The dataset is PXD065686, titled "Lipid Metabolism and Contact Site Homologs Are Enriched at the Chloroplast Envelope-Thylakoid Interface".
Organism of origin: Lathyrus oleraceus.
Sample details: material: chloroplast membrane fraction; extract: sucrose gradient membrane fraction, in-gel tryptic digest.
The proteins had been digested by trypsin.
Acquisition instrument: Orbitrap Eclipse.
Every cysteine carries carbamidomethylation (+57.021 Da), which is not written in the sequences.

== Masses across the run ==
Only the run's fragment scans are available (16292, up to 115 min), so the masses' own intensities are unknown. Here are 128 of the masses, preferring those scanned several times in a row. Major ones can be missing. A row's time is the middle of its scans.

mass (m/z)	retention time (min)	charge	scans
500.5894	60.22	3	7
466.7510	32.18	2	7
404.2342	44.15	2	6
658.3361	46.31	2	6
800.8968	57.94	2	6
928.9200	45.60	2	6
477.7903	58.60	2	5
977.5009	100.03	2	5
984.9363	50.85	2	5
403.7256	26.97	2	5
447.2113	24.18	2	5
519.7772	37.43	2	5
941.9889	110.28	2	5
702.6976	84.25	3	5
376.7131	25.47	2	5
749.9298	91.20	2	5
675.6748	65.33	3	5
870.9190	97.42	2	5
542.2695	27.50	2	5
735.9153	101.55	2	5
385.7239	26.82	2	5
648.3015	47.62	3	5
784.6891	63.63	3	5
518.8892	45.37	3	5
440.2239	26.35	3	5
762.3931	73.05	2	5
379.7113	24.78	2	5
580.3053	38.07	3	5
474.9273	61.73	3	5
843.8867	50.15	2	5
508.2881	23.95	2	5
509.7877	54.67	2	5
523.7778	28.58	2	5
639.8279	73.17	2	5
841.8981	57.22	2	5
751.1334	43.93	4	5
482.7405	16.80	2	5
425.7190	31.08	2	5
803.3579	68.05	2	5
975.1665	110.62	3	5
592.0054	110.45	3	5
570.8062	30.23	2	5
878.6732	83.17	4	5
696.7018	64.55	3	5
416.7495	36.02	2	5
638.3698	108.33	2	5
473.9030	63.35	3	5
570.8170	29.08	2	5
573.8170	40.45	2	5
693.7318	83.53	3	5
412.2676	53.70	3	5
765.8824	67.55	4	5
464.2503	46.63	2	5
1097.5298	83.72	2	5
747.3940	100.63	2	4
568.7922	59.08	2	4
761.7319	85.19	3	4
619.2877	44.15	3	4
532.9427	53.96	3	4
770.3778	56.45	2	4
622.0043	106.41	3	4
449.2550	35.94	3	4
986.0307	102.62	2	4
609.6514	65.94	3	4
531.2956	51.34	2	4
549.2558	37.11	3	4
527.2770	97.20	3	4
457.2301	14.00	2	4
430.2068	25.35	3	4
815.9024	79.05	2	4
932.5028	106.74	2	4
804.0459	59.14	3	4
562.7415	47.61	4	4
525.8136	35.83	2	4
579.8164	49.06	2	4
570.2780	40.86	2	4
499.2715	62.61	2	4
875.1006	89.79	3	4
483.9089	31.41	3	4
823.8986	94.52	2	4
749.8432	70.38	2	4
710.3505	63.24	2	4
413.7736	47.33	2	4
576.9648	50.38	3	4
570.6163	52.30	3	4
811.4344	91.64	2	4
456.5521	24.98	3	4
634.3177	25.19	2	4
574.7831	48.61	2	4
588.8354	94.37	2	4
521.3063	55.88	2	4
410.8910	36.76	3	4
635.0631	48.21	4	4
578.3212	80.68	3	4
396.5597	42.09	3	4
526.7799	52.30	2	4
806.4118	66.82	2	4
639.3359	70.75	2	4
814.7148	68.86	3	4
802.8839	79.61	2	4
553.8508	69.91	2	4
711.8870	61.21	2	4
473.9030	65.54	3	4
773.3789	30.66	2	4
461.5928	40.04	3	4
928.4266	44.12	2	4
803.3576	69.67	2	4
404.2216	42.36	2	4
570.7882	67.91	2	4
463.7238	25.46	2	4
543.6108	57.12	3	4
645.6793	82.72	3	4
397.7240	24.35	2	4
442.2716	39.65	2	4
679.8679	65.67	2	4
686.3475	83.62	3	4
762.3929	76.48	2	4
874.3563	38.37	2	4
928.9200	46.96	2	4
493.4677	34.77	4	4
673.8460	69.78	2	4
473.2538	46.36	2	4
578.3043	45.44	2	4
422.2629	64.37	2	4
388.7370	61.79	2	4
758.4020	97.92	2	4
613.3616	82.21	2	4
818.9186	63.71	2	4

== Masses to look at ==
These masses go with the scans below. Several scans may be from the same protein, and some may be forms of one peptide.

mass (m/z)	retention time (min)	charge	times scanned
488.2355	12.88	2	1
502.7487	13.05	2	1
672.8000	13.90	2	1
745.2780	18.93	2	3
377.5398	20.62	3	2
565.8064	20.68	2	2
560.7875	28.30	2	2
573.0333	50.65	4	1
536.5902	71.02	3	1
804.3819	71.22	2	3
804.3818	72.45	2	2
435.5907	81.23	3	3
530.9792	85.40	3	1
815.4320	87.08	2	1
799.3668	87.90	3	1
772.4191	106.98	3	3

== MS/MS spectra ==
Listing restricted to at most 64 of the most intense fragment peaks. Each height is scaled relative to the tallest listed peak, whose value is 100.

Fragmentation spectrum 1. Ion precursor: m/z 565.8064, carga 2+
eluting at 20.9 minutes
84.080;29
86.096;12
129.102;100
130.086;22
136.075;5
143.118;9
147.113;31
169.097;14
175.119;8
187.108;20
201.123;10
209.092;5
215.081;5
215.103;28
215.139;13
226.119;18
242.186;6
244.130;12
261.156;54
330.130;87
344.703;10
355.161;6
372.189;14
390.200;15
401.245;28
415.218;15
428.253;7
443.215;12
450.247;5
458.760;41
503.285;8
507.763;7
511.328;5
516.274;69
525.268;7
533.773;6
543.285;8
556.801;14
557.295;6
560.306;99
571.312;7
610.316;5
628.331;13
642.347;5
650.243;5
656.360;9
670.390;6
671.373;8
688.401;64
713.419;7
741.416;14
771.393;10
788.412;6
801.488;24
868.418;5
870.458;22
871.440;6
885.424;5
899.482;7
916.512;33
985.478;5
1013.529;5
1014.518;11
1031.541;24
Likeliest peptide: VDDLKGIENK
Conf.: 0.99
Source protein: Armadillo-like repeats domain-containing protein (KIW84_063209, A0A9D4W7Y8)
Fragment assignments: 84.080 imm(K-NH3); 86.096 imm(L/I); 129.102 y1-H2O; 130.086 y1-NH3; 147.113 y1; 187.108 a2; 215.103 b2; 242.186 LK internal; 244.130 y2-NH3; 261.156 y2; 330.130 b3; 344.703 y6 2+; 372.189 y3-H2O; 390.200 y3; 401.245 y7 2+; 415.218 a4; 428.253 KGIE internal; 443.215 b4; 450.247 y8-NH3 2+; 458.760 y8 2+; 503.285 y4; 507.763 y9-NH3 2+; 516.274 y9 2+; 556.801 parent-H2O 2+; 557.295 parent-NH3 2+; 560.306 y5; 571.312 b5; 610.316 b6-H2O; 628.331 b6; 670.390 y6-H2O; 671.373 y6-NH3; 688.401 y6; 713.419 a7; 741.416 b7; 801.488 y7; 870.458 b8; 899.482 y8-NH3; 916.512 y8; 1013.529 y9-H2O; 1014.518 y9-NH3; 1031.541 y9

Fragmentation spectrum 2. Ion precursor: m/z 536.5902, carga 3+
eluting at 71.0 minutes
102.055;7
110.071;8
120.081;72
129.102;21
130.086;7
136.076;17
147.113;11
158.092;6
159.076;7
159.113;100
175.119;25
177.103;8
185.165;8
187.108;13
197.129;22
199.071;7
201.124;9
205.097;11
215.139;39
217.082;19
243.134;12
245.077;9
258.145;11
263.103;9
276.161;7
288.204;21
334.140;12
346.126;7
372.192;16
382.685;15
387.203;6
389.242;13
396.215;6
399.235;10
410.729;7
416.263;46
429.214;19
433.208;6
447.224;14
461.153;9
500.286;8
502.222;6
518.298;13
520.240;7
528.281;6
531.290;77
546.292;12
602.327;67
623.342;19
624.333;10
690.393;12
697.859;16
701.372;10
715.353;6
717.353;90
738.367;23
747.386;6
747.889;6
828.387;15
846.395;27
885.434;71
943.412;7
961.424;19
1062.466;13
Likeliest peptide: EIFGVTDEDADQLR
Conf.: 0.99
Source protein: Armadillo-like repeats domain-containing protein (KIW84_063209, A0A9D4W7Y8)
Fragment assignments: 102.055 a1; 120.081 imm(F); 158.092 y1-NH3; 175.119 y1; 177.103 FG-CO internal; 199.071 TD-H2O internal; 201.124 VT internal; 205.097 FG internal; 215.139 a2; 217.082 TD internal; 243.134 b2; 245.077 DE internal; 258.145 GVT internal; 288.204 y2; 346.126 TDE internal; 372.192 b3-H2O; 399.235 y3-NH3; 416.263 y3; 429.214 b4-H2O; 447.224 b4; 461.153 TDED internal; 518.298 a5; 528.281 b5-H2O; 531.290 y4; 546.292 b5; 602.327 y5; 717.353 y6; 828.387 y7-H2O; 846.395 y7; 943.412 y8-H2O; 961.424 y8; 1062.466 y9

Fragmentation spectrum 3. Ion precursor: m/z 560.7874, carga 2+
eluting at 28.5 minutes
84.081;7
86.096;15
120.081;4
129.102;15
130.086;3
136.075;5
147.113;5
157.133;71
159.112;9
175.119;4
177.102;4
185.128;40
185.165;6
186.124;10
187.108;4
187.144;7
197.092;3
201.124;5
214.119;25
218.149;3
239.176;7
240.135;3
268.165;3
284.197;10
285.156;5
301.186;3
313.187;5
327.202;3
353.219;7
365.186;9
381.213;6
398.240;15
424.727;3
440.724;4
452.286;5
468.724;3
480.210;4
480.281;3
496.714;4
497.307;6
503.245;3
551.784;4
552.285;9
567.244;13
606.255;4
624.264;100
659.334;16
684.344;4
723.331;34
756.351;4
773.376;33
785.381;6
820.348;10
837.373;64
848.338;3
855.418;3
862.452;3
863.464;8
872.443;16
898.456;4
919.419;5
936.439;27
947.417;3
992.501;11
Likeliest peptide: ALVNVGSDM[+15.9949]AK
Conf.: 0.99
Source protein: transaldolase (KIW84_042157, A0A9D5AMD5)
Fragment assignments: 84.081 imm(K-NH3); 86.096 imm(L/I); 129.102 y1-H2O; 130.086 y1-NH3; 147.113 y1; 157.133 a2; 185.128 b2; 186.124 VN-CO internal; 201.124 y2-NH3; 214.119 VN internal; 218.149 y2; 284.197 b3; 301.186 y3-CH4SO; 313.187 VNV internal; 327.202 LVN internal; 365.186 y3; 381.213 b4-NH3; 398.240 b4; 468.724 y9 2+; 480.210 y4; 480.281 b5-NH3; 497.307 b5; 503.245 y5-CH4SO; 551.784 parent-H2O 2+; 567.244 y5; 606.255 y6-H2O; 624.264 y6; 659.334 y7-CH4SO; 723.331 y7; 773.376 y8-CH4SO; 820.348 y8-NH3; 837.373 y8; 872.443 y9-CH4SO; 919.419 y9-NH3; 936.439 y9

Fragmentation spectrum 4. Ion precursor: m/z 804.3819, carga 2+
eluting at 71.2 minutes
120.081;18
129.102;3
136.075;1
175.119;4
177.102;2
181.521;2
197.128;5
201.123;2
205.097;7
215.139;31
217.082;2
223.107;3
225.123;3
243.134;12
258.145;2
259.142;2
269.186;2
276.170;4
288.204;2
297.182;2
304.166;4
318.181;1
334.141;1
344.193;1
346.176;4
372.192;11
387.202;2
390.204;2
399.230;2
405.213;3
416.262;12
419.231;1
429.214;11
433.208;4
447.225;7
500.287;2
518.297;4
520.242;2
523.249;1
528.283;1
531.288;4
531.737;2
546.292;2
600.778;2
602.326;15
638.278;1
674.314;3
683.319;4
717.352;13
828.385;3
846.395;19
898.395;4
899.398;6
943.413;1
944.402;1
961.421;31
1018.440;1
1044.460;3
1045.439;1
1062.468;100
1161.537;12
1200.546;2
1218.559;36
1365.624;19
The same neutral mass as scan 2, at another charge and at about the same time. Recurring here: that scan's y2, y3, y4, y5, y6, y7, y8 and y9.
Likeliest peptide: EIFGVTDEDADQLR
Conf.: 0.99
Source protein: Armadillo-like repeats domain-containing protein (KIW84_063209, A0A9D4W7Y8)
Fragment assignments: 120.081 imm(F); 175.119 y1; 177.102 FG-CO internal; 201.123 VT internal; 205.097 FG internal; 215.139 a2; 217.082 TD internal; 225.123 b2-H2O; 243.134 b2; 258.145 GVT internal; 288.204 y2; 304.166 FGV internal; 318.181 IFG internal; 372.192 b3-H2O; 390.204 b3; 405.213 FGVT internal; 416.262 y3; 419.231 a4; 429.214 b4-H2O; 447.225 b4; 518.297 a5; 528.283 b5-H2O; 531.288 y4; 531.737 y9 2+; 546.292 b5; 600.778 y11-H2O 2+; 602.326 y5; 674.314 y12-H2O 2+; 683.319 y12 2+; 717.352 y6; 828.385 y7-H2O; 846.395 y7; 943.413 y8-H2O; 944.402 y8-NH3; 961.421 y8; 1044.460 y9-H2O; 1045.439 y9-NH3; 1062.468 y9; 1161.537 y10; 1200.546 y11-H2O; 1218.559 y11; 1365.624 y12

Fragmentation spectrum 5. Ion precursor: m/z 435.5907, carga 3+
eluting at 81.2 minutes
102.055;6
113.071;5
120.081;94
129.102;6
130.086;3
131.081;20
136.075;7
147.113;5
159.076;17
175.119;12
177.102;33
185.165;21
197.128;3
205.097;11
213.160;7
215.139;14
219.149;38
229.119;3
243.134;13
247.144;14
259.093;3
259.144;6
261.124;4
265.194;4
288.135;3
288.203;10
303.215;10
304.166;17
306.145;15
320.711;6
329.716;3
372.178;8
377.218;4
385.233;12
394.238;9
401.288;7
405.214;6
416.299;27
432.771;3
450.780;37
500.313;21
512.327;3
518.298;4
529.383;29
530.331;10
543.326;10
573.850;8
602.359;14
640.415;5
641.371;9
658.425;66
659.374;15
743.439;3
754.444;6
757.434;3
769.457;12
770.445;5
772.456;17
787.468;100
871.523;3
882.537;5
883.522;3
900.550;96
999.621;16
Likeliest peptide: TGFVLEEILRK
Conf.: 0.99
Source protein: Armadillo-like repeats domain-containing protein (KIW84_063209, A0A9D4W7Y8)
Fragment assignments: 102.055 imm(E); 120.081 imm(F); 129.102 y1-H2O; 130.086 y1-NH3; 131.081 a2; 147.113 y1; 159.076 b2; 177.102 GF-CO internal; 185.165 VL-CO internal; 205.097 GF internal; 213.160 VL internal; 215.139 LE-CO internal; 219.149 FV-CO internal; 243.134 LE internal; 247.144 FV internal; 259.093 EE internal; 265.194 y4 2+; 288.135 b3-H2O; 303.215 y2; 304.166 GFV internal; 306.145 b3; 320.711 y5-H2O 2+; 329.716 y5 2+; 372.178 LEE internal; 377.218 a4; 385.233 y6-H2O 2+; 394.238 y6 2+; 405.214 b4; 416.299 y3; 450.780 y7 2+; 500.313 y8 2+; 518.298 b5; 529.383 y4; 573.850 y9 2+; 602.359 y10 2+; 640.415 y5-H2O; 658.425 y5; 769.457 y6-H2O; 770.445 y6-NH3; 787.468 y6; 882.537 y7-H2O; 883.522 y7-NH3; 900.550 y7; 999.621 y8

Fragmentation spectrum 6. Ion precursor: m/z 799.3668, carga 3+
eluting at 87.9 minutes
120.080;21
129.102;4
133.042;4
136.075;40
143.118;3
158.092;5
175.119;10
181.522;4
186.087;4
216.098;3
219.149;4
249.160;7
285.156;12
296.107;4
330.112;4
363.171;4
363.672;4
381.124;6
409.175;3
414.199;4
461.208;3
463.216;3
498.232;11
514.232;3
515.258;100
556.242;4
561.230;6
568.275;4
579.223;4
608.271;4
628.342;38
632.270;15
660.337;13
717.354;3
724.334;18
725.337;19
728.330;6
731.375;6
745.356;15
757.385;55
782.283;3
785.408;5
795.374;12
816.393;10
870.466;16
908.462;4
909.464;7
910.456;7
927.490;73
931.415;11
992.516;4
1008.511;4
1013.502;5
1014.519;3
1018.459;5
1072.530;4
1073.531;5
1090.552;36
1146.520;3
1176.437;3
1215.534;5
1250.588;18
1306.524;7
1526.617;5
Likeliest peptide: NAVEM[+15.9949]ALADSQCYGLEIPNER
Conf.: 0.99
Source protein: transaldolase (KIW84_042157, A0A9D5AMD5)
Fragment assignments: 133.042 imm(C(cam)); 136.075 imm(Y); 158.092 a2; 175.119 y1; 186.087 b2; 216.098 SQ internal; 285.156 b3; 381.124 CYG internal; 414.199 b4; 461.208 EM[+15.9949]AL internal; 463.216 YGLE internal; 498.232 y4-NH3; 515.258 y4; 561.230 b5; 568.275 b6-CH4SO; 628.342 y5; 632.270 b6; 724.334 y12-H2O 2+; 728.330 b7-NH3; 745.356 b7; 757.385 y6; 816.393 b8; 870.466 y7; 910.456 y8-NH3; 927.490 y8; 931.415 b9; 1018.459 b10; 1072.530 y9-H2O; 1073.531 y9-NH3; 1090.552 y9; 1146.520 b11; 1250.588 y10; 1526.617 b14

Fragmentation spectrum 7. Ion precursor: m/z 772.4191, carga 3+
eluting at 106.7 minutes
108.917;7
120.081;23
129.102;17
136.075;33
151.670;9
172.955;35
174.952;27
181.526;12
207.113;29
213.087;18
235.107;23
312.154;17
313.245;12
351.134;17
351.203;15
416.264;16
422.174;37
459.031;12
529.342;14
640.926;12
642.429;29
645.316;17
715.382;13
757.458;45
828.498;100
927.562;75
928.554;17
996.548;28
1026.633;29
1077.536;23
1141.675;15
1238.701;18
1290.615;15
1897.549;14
Likeliest peptide: YALNEKPFNPDVVADLIQLR
Conf.: 0.99
Source protein: Armadillo-like repeats domain-containing protein (KIW84_063209, A0A9D4W7Y8)
Fragment assignments: 120.081 imm(F); 136.075 imm(Y); 207.113 a2; 213.087 PD internal; 235.107 b2; 312.154 PDV internal; 416.264 y3; 529.342 y4; 642.429 y5; 645.316 b11 2+; 757.458 y6; 828.498 y7; 927.562 y8; 1026.633 y9; 1077.536 b9; 1141.675 y10; 1238.701 y11

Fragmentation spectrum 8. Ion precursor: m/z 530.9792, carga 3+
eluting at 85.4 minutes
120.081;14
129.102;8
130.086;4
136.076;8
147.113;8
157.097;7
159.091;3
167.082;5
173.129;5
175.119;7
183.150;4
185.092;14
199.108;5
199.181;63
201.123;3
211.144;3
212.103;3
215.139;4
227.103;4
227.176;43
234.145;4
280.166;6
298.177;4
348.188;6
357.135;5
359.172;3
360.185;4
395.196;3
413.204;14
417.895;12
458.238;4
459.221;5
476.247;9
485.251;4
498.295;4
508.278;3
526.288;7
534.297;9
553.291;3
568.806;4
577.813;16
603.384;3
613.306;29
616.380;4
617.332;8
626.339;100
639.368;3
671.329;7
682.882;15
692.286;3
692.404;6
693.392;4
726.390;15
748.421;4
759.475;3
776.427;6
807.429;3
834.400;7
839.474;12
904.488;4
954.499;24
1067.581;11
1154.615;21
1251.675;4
Likeliest peptide: LLIPSIDLLHQNSK
Conf.: 0.99
Source protein: NAD(P)H-quinone oxidoreductase subunit 5, chloroplastic (ndhF, A0A0F6NGE6)
Fragment assignments: 129.102 y1-H2O; 130.086 y1-NH3; 147.113 y1; 157.097 PS-CO internal; 167.082 PS-H2O internal; 173.129 SI-CO internal; 183.150 IP-CO internal; 185.092 PS internal; 199.181 a2; 201.123 SI internal; 211.144 IP internal; 227.176 b2; 234.145 y2; 280.166 IPS-H2O internal; 298.177 IPS internal; 348.188 y3; 413.204 PSID internal; 417.895 y11 3+; 458.238 y4-H2O; 459.221 y4-NH3; 476.247 y4; 526.288 PSIDL internal; 534.297 y9 2+; 568.806 y10-H2O 2+; 577.813 y10 2+; 613.306 y5; 617.332 y11-H2O 2+; 626.339 y11 2+; 639.368 PSIDLL internal; 682.882 y12 2+; 726.390 y6; 839.474 y7; 954.499 y8; 1067.581 y9; 1154.615 y10; 1251.675 y11

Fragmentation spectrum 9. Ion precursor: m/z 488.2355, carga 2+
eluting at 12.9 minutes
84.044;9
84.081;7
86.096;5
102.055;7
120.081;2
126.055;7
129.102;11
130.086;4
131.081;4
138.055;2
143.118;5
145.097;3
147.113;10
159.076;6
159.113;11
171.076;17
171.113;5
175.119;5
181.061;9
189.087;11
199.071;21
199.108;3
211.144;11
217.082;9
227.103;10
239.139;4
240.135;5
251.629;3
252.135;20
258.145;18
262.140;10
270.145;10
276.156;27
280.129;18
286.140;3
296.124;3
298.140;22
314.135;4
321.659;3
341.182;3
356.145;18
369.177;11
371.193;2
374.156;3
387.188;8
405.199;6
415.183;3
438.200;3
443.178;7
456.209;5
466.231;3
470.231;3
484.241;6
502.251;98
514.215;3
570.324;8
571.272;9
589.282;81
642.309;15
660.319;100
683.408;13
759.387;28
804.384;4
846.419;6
Likeliest peptide: ESVASPEEK
Conf.: 0.99
Source protein: transaldolase (KIW84_042157, A0A9D5AMD5)
Fragment assignments: 84.044 imm(E-H2O); 84.081 imm(K-NH3); 102.055 a1; 129.102 y1-H2O; 130.086 y1-NH3; 131.081 AS-CO internal; 143.118 VA-CO internal; 147.113 y1; 159.076 AS internal; 171.113 VA internal; 189.087 a2; 199.071 b2-H2O; 199.108 PE-CO internal; 217.082 b2; 227.103 PE internal; 251.629 y4 2+; 258.145 y2-H2O; 276.156 y2; 286.140 y5-H2O 2+; 296.124 SPE-H2O internal; 298.140 b3-H2O; 314.135 SPE internal; 321.659 y6-H2O 2+; 356.145 PEE internal; 369.177 b4-H2O; 371.193 y7-H2O 2+; 387.188 b4; 405.199 y3; 443.178 SPEE internal; 456.209 b5-H2O; 484.241 y4-H2O; 502.251 y4; 571.272 b6; 589.282 y5; 642.309 y6-H2O; 660.319 y6; 759.387 y7; 846.419 y8

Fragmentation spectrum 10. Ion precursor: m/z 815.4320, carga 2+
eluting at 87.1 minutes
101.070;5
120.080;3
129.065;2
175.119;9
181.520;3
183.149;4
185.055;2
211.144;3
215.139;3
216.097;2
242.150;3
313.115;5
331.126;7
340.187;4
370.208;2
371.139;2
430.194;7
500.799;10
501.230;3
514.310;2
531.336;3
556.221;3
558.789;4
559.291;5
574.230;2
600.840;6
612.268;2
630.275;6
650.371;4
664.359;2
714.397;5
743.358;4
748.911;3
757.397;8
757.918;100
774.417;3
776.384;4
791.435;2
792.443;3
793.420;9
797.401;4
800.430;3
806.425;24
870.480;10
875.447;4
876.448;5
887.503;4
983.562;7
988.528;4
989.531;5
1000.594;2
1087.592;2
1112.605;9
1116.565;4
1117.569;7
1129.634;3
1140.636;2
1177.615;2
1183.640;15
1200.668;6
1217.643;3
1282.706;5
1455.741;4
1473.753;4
Likeliest peptide: DSQVAEILNEISRR
Conf.: 0.99
Source protein: Armadillo-like repeats domain-containing protein (KIW84_063209, A0A9D4W7Y8)
Fragment assignments: 101.070 imm(Q); 175.119 y1; 185.055 b2-H2O; 216.097 SQ internal; 313.115 b3-H2O; 331.126 b3; 430.194 b4; 500.799 y8 2+; 501.230 b5; 514.310 y4-NH3; 531.336 y4; 600.840 y10 2+; 612.268 b6-H2O; 630.275 b6; 650.371 y11 2+; 714.397 y12 2+; 743.358 b7; 748.911 y13-H2O 2+; 757.397 y6-NH3; 757.918 y13 2+; 774.417 y6; 806.425 parent-H2O 2+; 870.480 y7-NH3; 887.503 y7; 983.562 y8-NH3; 1000.594 y8; 1112.605 y9-NH3; 1129.634 y9; 1183.640 y10-NH3; 1200.668 y10; 1282.706 y11-NH3; 1455.741 b13

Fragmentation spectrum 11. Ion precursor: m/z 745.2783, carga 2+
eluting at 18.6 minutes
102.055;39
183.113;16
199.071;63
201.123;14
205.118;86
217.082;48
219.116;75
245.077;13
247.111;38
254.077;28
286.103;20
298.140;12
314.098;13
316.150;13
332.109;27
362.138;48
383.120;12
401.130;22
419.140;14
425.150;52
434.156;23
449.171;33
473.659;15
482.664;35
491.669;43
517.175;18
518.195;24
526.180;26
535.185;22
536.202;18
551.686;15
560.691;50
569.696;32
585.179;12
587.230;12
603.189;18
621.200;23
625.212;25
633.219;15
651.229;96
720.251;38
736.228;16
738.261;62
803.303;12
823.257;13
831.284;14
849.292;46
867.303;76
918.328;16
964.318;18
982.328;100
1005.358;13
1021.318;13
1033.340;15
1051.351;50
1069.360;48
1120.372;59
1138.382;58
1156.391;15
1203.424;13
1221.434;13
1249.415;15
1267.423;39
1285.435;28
Likeliest peptide: M[+15.9949]VDSSDSEDSSEVS
Conf.: 0.99
Source protein: Armadillo-like repeats domain-containing protein (KIW84_063209, A0A9D4W7Y8)
Fragment assignments: 102.055 imm(E); 183.113 b2-CH4SO; 199.071 SE-H2O internal; 205.118 y2; 217.082 SE internal; 219.116 a2; 245.077 ED internal; 247.111 b2; 298.140 b3-CH4SO; 314.098 DSE-H2O internal; 316.150 y3-H2O; 332.109 DSE internal; 362.138 b3; 419.140 SDSE internal; 449.171 b4; 518.195 b5-H2O; 536.202 b5; 587.230 b6-CH4SO; 633.219 b6-H2O; 651.229 b6; 720.251 b7-H2O; 738.261 b7; 803.303 b8-CH4SO; 849.292 b8-H2O; 867.303 b8; 918.328 b9-CH4SO; 964.318 b9-H2O; 982.328 b9; 1005.358 b10-CH4SO; 1051.351 b10-H2O; 1069.360 b10; 1138.382 b11-H2O; 1156.391 b11; 1221.434 b12-CH4SO; 1267.423 b12-H2O; 1285.435 b12

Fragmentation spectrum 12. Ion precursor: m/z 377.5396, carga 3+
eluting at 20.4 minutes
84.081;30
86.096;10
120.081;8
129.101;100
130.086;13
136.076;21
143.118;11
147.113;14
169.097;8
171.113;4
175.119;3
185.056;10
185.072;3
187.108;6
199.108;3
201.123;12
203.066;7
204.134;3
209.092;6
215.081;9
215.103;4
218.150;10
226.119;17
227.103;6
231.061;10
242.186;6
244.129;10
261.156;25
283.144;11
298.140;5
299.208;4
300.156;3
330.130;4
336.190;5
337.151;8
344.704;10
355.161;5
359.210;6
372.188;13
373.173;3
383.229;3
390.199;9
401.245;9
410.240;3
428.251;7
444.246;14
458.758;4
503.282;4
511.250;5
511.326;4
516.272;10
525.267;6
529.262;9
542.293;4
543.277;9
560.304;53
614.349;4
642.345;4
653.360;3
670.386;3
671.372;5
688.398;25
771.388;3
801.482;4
The same neutral mass as scan 1, in a different charge state and at about the same time. Shared peaks include that scan's y4, y5, y6, y6 2+, y7, y7 2+, y8 2+ and y9 2+.
Likeliest peptide: VDDLKGIENK
Conf.: 0.99
Source protein: Armadillo-like repeats domain-containing protein (KIW84_063209, A0A9D4W7Y8)
Fragment assignments: 84.081 imm(K-NH3); 86.096 imm(L/I); 129.101 y1-H2O; 130.086 y1-NH3; 147.113 y1; 187.108 a2; 215.103 b2; 244.129 y2-NH3; 261.156 y2; 299.208 LKG internal; 300.156 GIE internal; 330.130 b3; 336.190 y6-NH3 2+; 344.704 y6 2+; 372.188 y3-H2O; 373.173 y3-NH3; 390.199 y3; 401.245 y7 2+; 428.251 KGIE internal; 458.758 y8 2+; 503.282 y4; 516.272 y9 2+; 542.293 y5-H2O; 543.277 y5-NH3; 560.304 y5; 670.386 y6-H2O; 671.372 y6-NH3; 688.398 y6; 801.482 y7

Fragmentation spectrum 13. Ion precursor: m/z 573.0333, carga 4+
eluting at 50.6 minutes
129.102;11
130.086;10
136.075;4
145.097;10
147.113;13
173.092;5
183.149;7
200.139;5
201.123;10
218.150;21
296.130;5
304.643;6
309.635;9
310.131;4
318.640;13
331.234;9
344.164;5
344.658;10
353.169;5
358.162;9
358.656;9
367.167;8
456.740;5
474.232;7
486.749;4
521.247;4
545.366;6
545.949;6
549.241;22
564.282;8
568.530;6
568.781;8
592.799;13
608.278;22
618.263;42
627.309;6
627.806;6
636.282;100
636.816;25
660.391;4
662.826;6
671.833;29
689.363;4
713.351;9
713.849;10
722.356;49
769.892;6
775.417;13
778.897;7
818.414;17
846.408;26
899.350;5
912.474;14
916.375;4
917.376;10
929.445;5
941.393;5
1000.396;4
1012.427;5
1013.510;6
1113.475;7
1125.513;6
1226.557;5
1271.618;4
Likeliest peptide: DRYNSPLTASGNTHDDTLLAK
Conf.: 0.99
Source protein: Outer envelope protein 80 (KIW84_057916, A0A9D4X4X6)
Fragment assignments: 129.102 y1-H2O; 130.086 y1-NH3; 136.075 imm(Y); 145.097 TA-CO internal; 147.113 y1; 173.092 TA internal; 200.139 y2-H2O; 201.123 y2-NH3; 218.150 y2; 309.635 b5-H2O 2+; 318.640 b5 2+; 331.234 y3; 358.162 b6-H2O 2+; 358.656 b6-NH3 2+; 367.167 b6 2+; 456.740 y8 2+; 474.232 b8 2+; 521.247 a4; 545.366 y5; 549.241 b4; 564.282 y10 2+; 568.530 parent-H2O 4+; 568.781 parent-NH3 4+; 592.799 y11 2+; 618.263 b5-H2O; 627.309 y12-H2O 2+; 627.806 y12-NH3 2+; 660.391 y6; 662.826 y13-H2O 2+; 671.833 y13 2+; 713.351 y14-H2O 2+; 713.849 y14-NH3 2+; 722.356 y14 2+; 769.892 y15-H2O 2+; 775.417 y7; 778.897 y15 2+; 818.414 y16-H2O 2+; 846.408 b7; 912.474 y8; 929.445 b8-H2O; 1271.618 y12

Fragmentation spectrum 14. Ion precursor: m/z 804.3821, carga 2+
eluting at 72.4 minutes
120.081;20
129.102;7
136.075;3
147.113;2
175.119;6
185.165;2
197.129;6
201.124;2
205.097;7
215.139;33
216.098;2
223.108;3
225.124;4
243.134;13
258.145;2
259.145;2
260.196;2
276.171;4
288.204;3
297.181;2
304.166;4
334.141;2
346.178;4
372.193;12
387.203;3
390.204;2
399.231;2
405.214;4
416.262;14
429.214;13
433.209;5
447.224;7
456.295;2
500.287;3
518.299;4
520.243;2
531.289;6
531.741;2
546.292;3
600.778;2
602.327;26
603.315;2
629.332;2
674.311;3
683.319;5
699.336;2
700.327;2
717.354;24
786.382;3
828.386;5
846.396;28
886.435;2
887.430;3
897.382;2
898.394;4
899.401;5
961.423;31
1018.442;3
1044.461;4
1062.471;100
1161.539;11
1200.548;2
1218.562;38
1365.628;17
Same precursor as scan 4. Shared peaks include scan 4's y7, y8, y9, y9 2+, y10, y11, y12 and y12 2+.
Likeliest peptide: EIFGVTDEDADQLR
Conf.: 0.99
Source protein: Armadillo-like repeats domain-containing protein (KIW84_063209, A0A9D4W7Y8)
Fragment assignments: 120.081 imm(F); 175.119 y1; 201.124 VT internal; 205.097 FG internal; 215.139 a2; 225.124 b2-H2O; 243.134 b2; 258.145 GVT internal; 288.204 y2; 304.166 FGV internal; 372.193 b3-H2O; 390.204 b3; 399.231 y3-NH3; 405.214 FGVT internal; 416.262 y3; 429.214 b4-H2O; 447.224 b4; 518.299 a5; 531.289 y4; 531.741 y9 2+; 546.292 b5; 600.778 y11-H2O 2+; 602.327 y5; 629.332 b6-H2O; 674.311 y12-H2O 2+; 683.319 y12 2+; 700.327 y6-NH3; 717.354 y6; 828.386 y7-H2O; 846.396 y7; 961.423 y8; 1044.461 y9-H2O; 1062.471 y9; 1161.539 y10; 1200.548 y11-H2O; 1218.562 y11; 1365.628 y12

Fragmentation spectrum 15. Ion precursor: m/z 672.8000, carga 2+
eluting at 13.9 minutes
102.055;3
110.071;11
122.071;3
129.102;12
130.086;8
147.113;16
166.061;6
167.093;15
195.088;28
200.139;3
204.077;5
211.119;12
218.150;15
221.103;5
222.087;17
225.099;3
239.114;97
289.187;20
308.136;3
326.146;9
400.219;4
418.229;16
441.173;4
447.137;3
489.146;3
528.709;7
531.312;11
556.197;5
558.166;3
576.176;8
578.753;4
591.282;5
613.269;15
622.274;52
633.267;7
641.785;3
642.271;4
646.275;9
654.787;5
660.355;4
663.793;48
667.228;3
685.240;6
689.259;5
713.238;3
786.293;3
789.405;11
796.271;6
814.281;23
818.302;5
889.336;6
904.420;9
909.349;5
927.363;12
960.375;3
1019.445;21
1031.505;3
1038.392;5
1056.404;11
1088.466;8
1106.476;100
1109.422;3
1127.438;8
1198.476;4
Likeliest peptide: THSDDEEIEAAK
Conf.: 0.99
Source protein: transaldolase (KIW84_042157, A0A9D5AMD5)
Fragment assignments: 102.055 imm(E); 110.071 imm(H); 129.102 y1-H2O; 130.086 y1-NH3; 147.113 y1; 200.139 y2-H2O; 211.119 a2; 218.150 y2; 221.103 b2-H2O; 225.099 HS internal; 239.114 b2; 289.187 y3; 308.136 b3-H2O; 326.146 b3; 400.219 y4-H2O; 418.229 y4; 441.173 b4; 447.137 SDDE internal; 489.146 DDEE internal; 528.709 b9 2+; 531.312 y5; 556.197 b5; 613.269 y11-H2O 2+; 622.274 y11 2+; 660.355 y6; 663.793 parent-H2O 2+; 667.228 b6-H2O; 685.240 b6; 786.293 a7; 789.405 y7; 796.271 b7-H2O; 814.281 b7; 904.420 y8; 909.349 b8-H2O; 927.363 b8; 1019.445 y9; 1038.392 b9-H2O; 1056.404 b9; 1088.466 y10-H2O; 1106.476 y10; 1109.422 b10-H2O; 1127.438 b10; 1198.476 b11

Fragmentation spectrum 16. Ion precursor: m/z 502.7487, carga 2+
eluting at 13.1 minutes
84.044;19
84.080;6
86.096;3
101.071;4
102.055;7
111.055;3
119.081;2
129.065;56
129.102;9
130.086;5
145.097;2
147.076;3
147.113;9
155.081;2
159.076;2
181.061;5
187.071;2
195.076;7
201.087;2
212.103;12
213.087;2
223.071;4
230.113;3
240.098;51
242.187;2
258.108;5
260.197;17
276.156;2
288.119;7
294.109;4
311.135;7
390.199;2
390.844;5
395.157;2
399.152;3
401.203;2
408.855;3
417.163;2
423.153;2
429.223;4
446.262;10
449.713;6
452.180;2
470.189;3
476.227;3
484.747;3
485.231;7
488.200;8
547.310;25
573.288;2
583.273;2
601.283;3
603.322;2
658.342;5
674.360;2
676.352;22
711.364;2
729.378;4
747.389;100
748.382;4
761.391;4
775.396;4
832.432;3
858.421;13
Likeliest peptide: no reliable match

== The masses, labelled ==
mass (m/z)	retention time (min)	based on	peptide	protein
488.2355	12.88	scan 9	ESVASPEEK	transaldolase (A0A9D5AMD5)
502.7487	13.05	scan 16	not assigned	-
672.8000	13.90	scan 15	THSDDEEIEAAK	transaldolase (A0A9D5AMD5)
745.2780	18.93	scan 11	M[+15.9949]VDSSDSEDSSEVS	Armadillo-like repeats domain-containing protein (A0A9D4W7Y8)
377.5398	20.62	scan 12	VDDLKGIENK	Armadillo-like repeats domain-containing protein (A0A9D4W7Y8)
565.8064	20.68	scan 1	VDDLKGIENK	Armadillo-like repeats domain-containing protein (A0A9D4W7Y8)
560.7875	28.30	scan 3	ALVNVGSDM[+15.9949]AK	transaldolase (A0A9D5AMD5)
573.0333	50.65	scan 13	DRYNSPLTASGNTHDDTLLAK	Outer envelope protein 80 (A0A9D4X4X6)
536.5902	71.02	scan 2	EIFGVTDEDADQLR	Armadillo-like repeats domain-containing protein (A0A9D4W7Y8)
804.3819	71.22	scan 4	EIFGVTDEDADQLR	Armadillo-like repeats domain-containing protein (A0A9D4W7Y8)
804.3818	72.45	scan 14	EIFGVTDEDADQLR	Armadillo-like repeats domain-containing protein (A0A9D4W7Y8)
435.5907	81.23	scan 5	TGFVLEEILRK	Armadillo-like repeats domain-containing protein (A0A9D4W7Y8)
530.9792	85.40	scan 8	LLIPSIDLLHQNSK	ndhF
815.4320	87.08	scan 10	DSQVAEILNEISRR	Armadillo-like repeats domain-containing protein (A0A9D4W7Y8)
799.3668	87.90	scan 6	NAVEM[+15.9949]ALADSQCYGLEIPNER	transaldolase (A0A9D5AMD5)
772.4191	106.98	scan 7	YALNEKPFNPDVVADLIQLR	Armadillo-like repeats domain-containing protein (A0A9D4W7Y8)

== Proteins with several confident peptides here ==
- Scans 1, 2, 4, 5, 7, 10, 11, 12 and 14: 6 peptides of Armadillo-like repeats domain-containing protein (KIW84_063209, A0A9D4W7Y8). These scans cover residues 172-192, 196-215, 222-235, 288-301 and 317-330 of its 330 residues.
- Scans 3, 6, 9 and 15: 4 peptides of transaldolase (KIW84_042157, A0A9D5AMD5). These scans cover residues 111-131, 139-149, 250-261 and 320-328 of its 397 residues.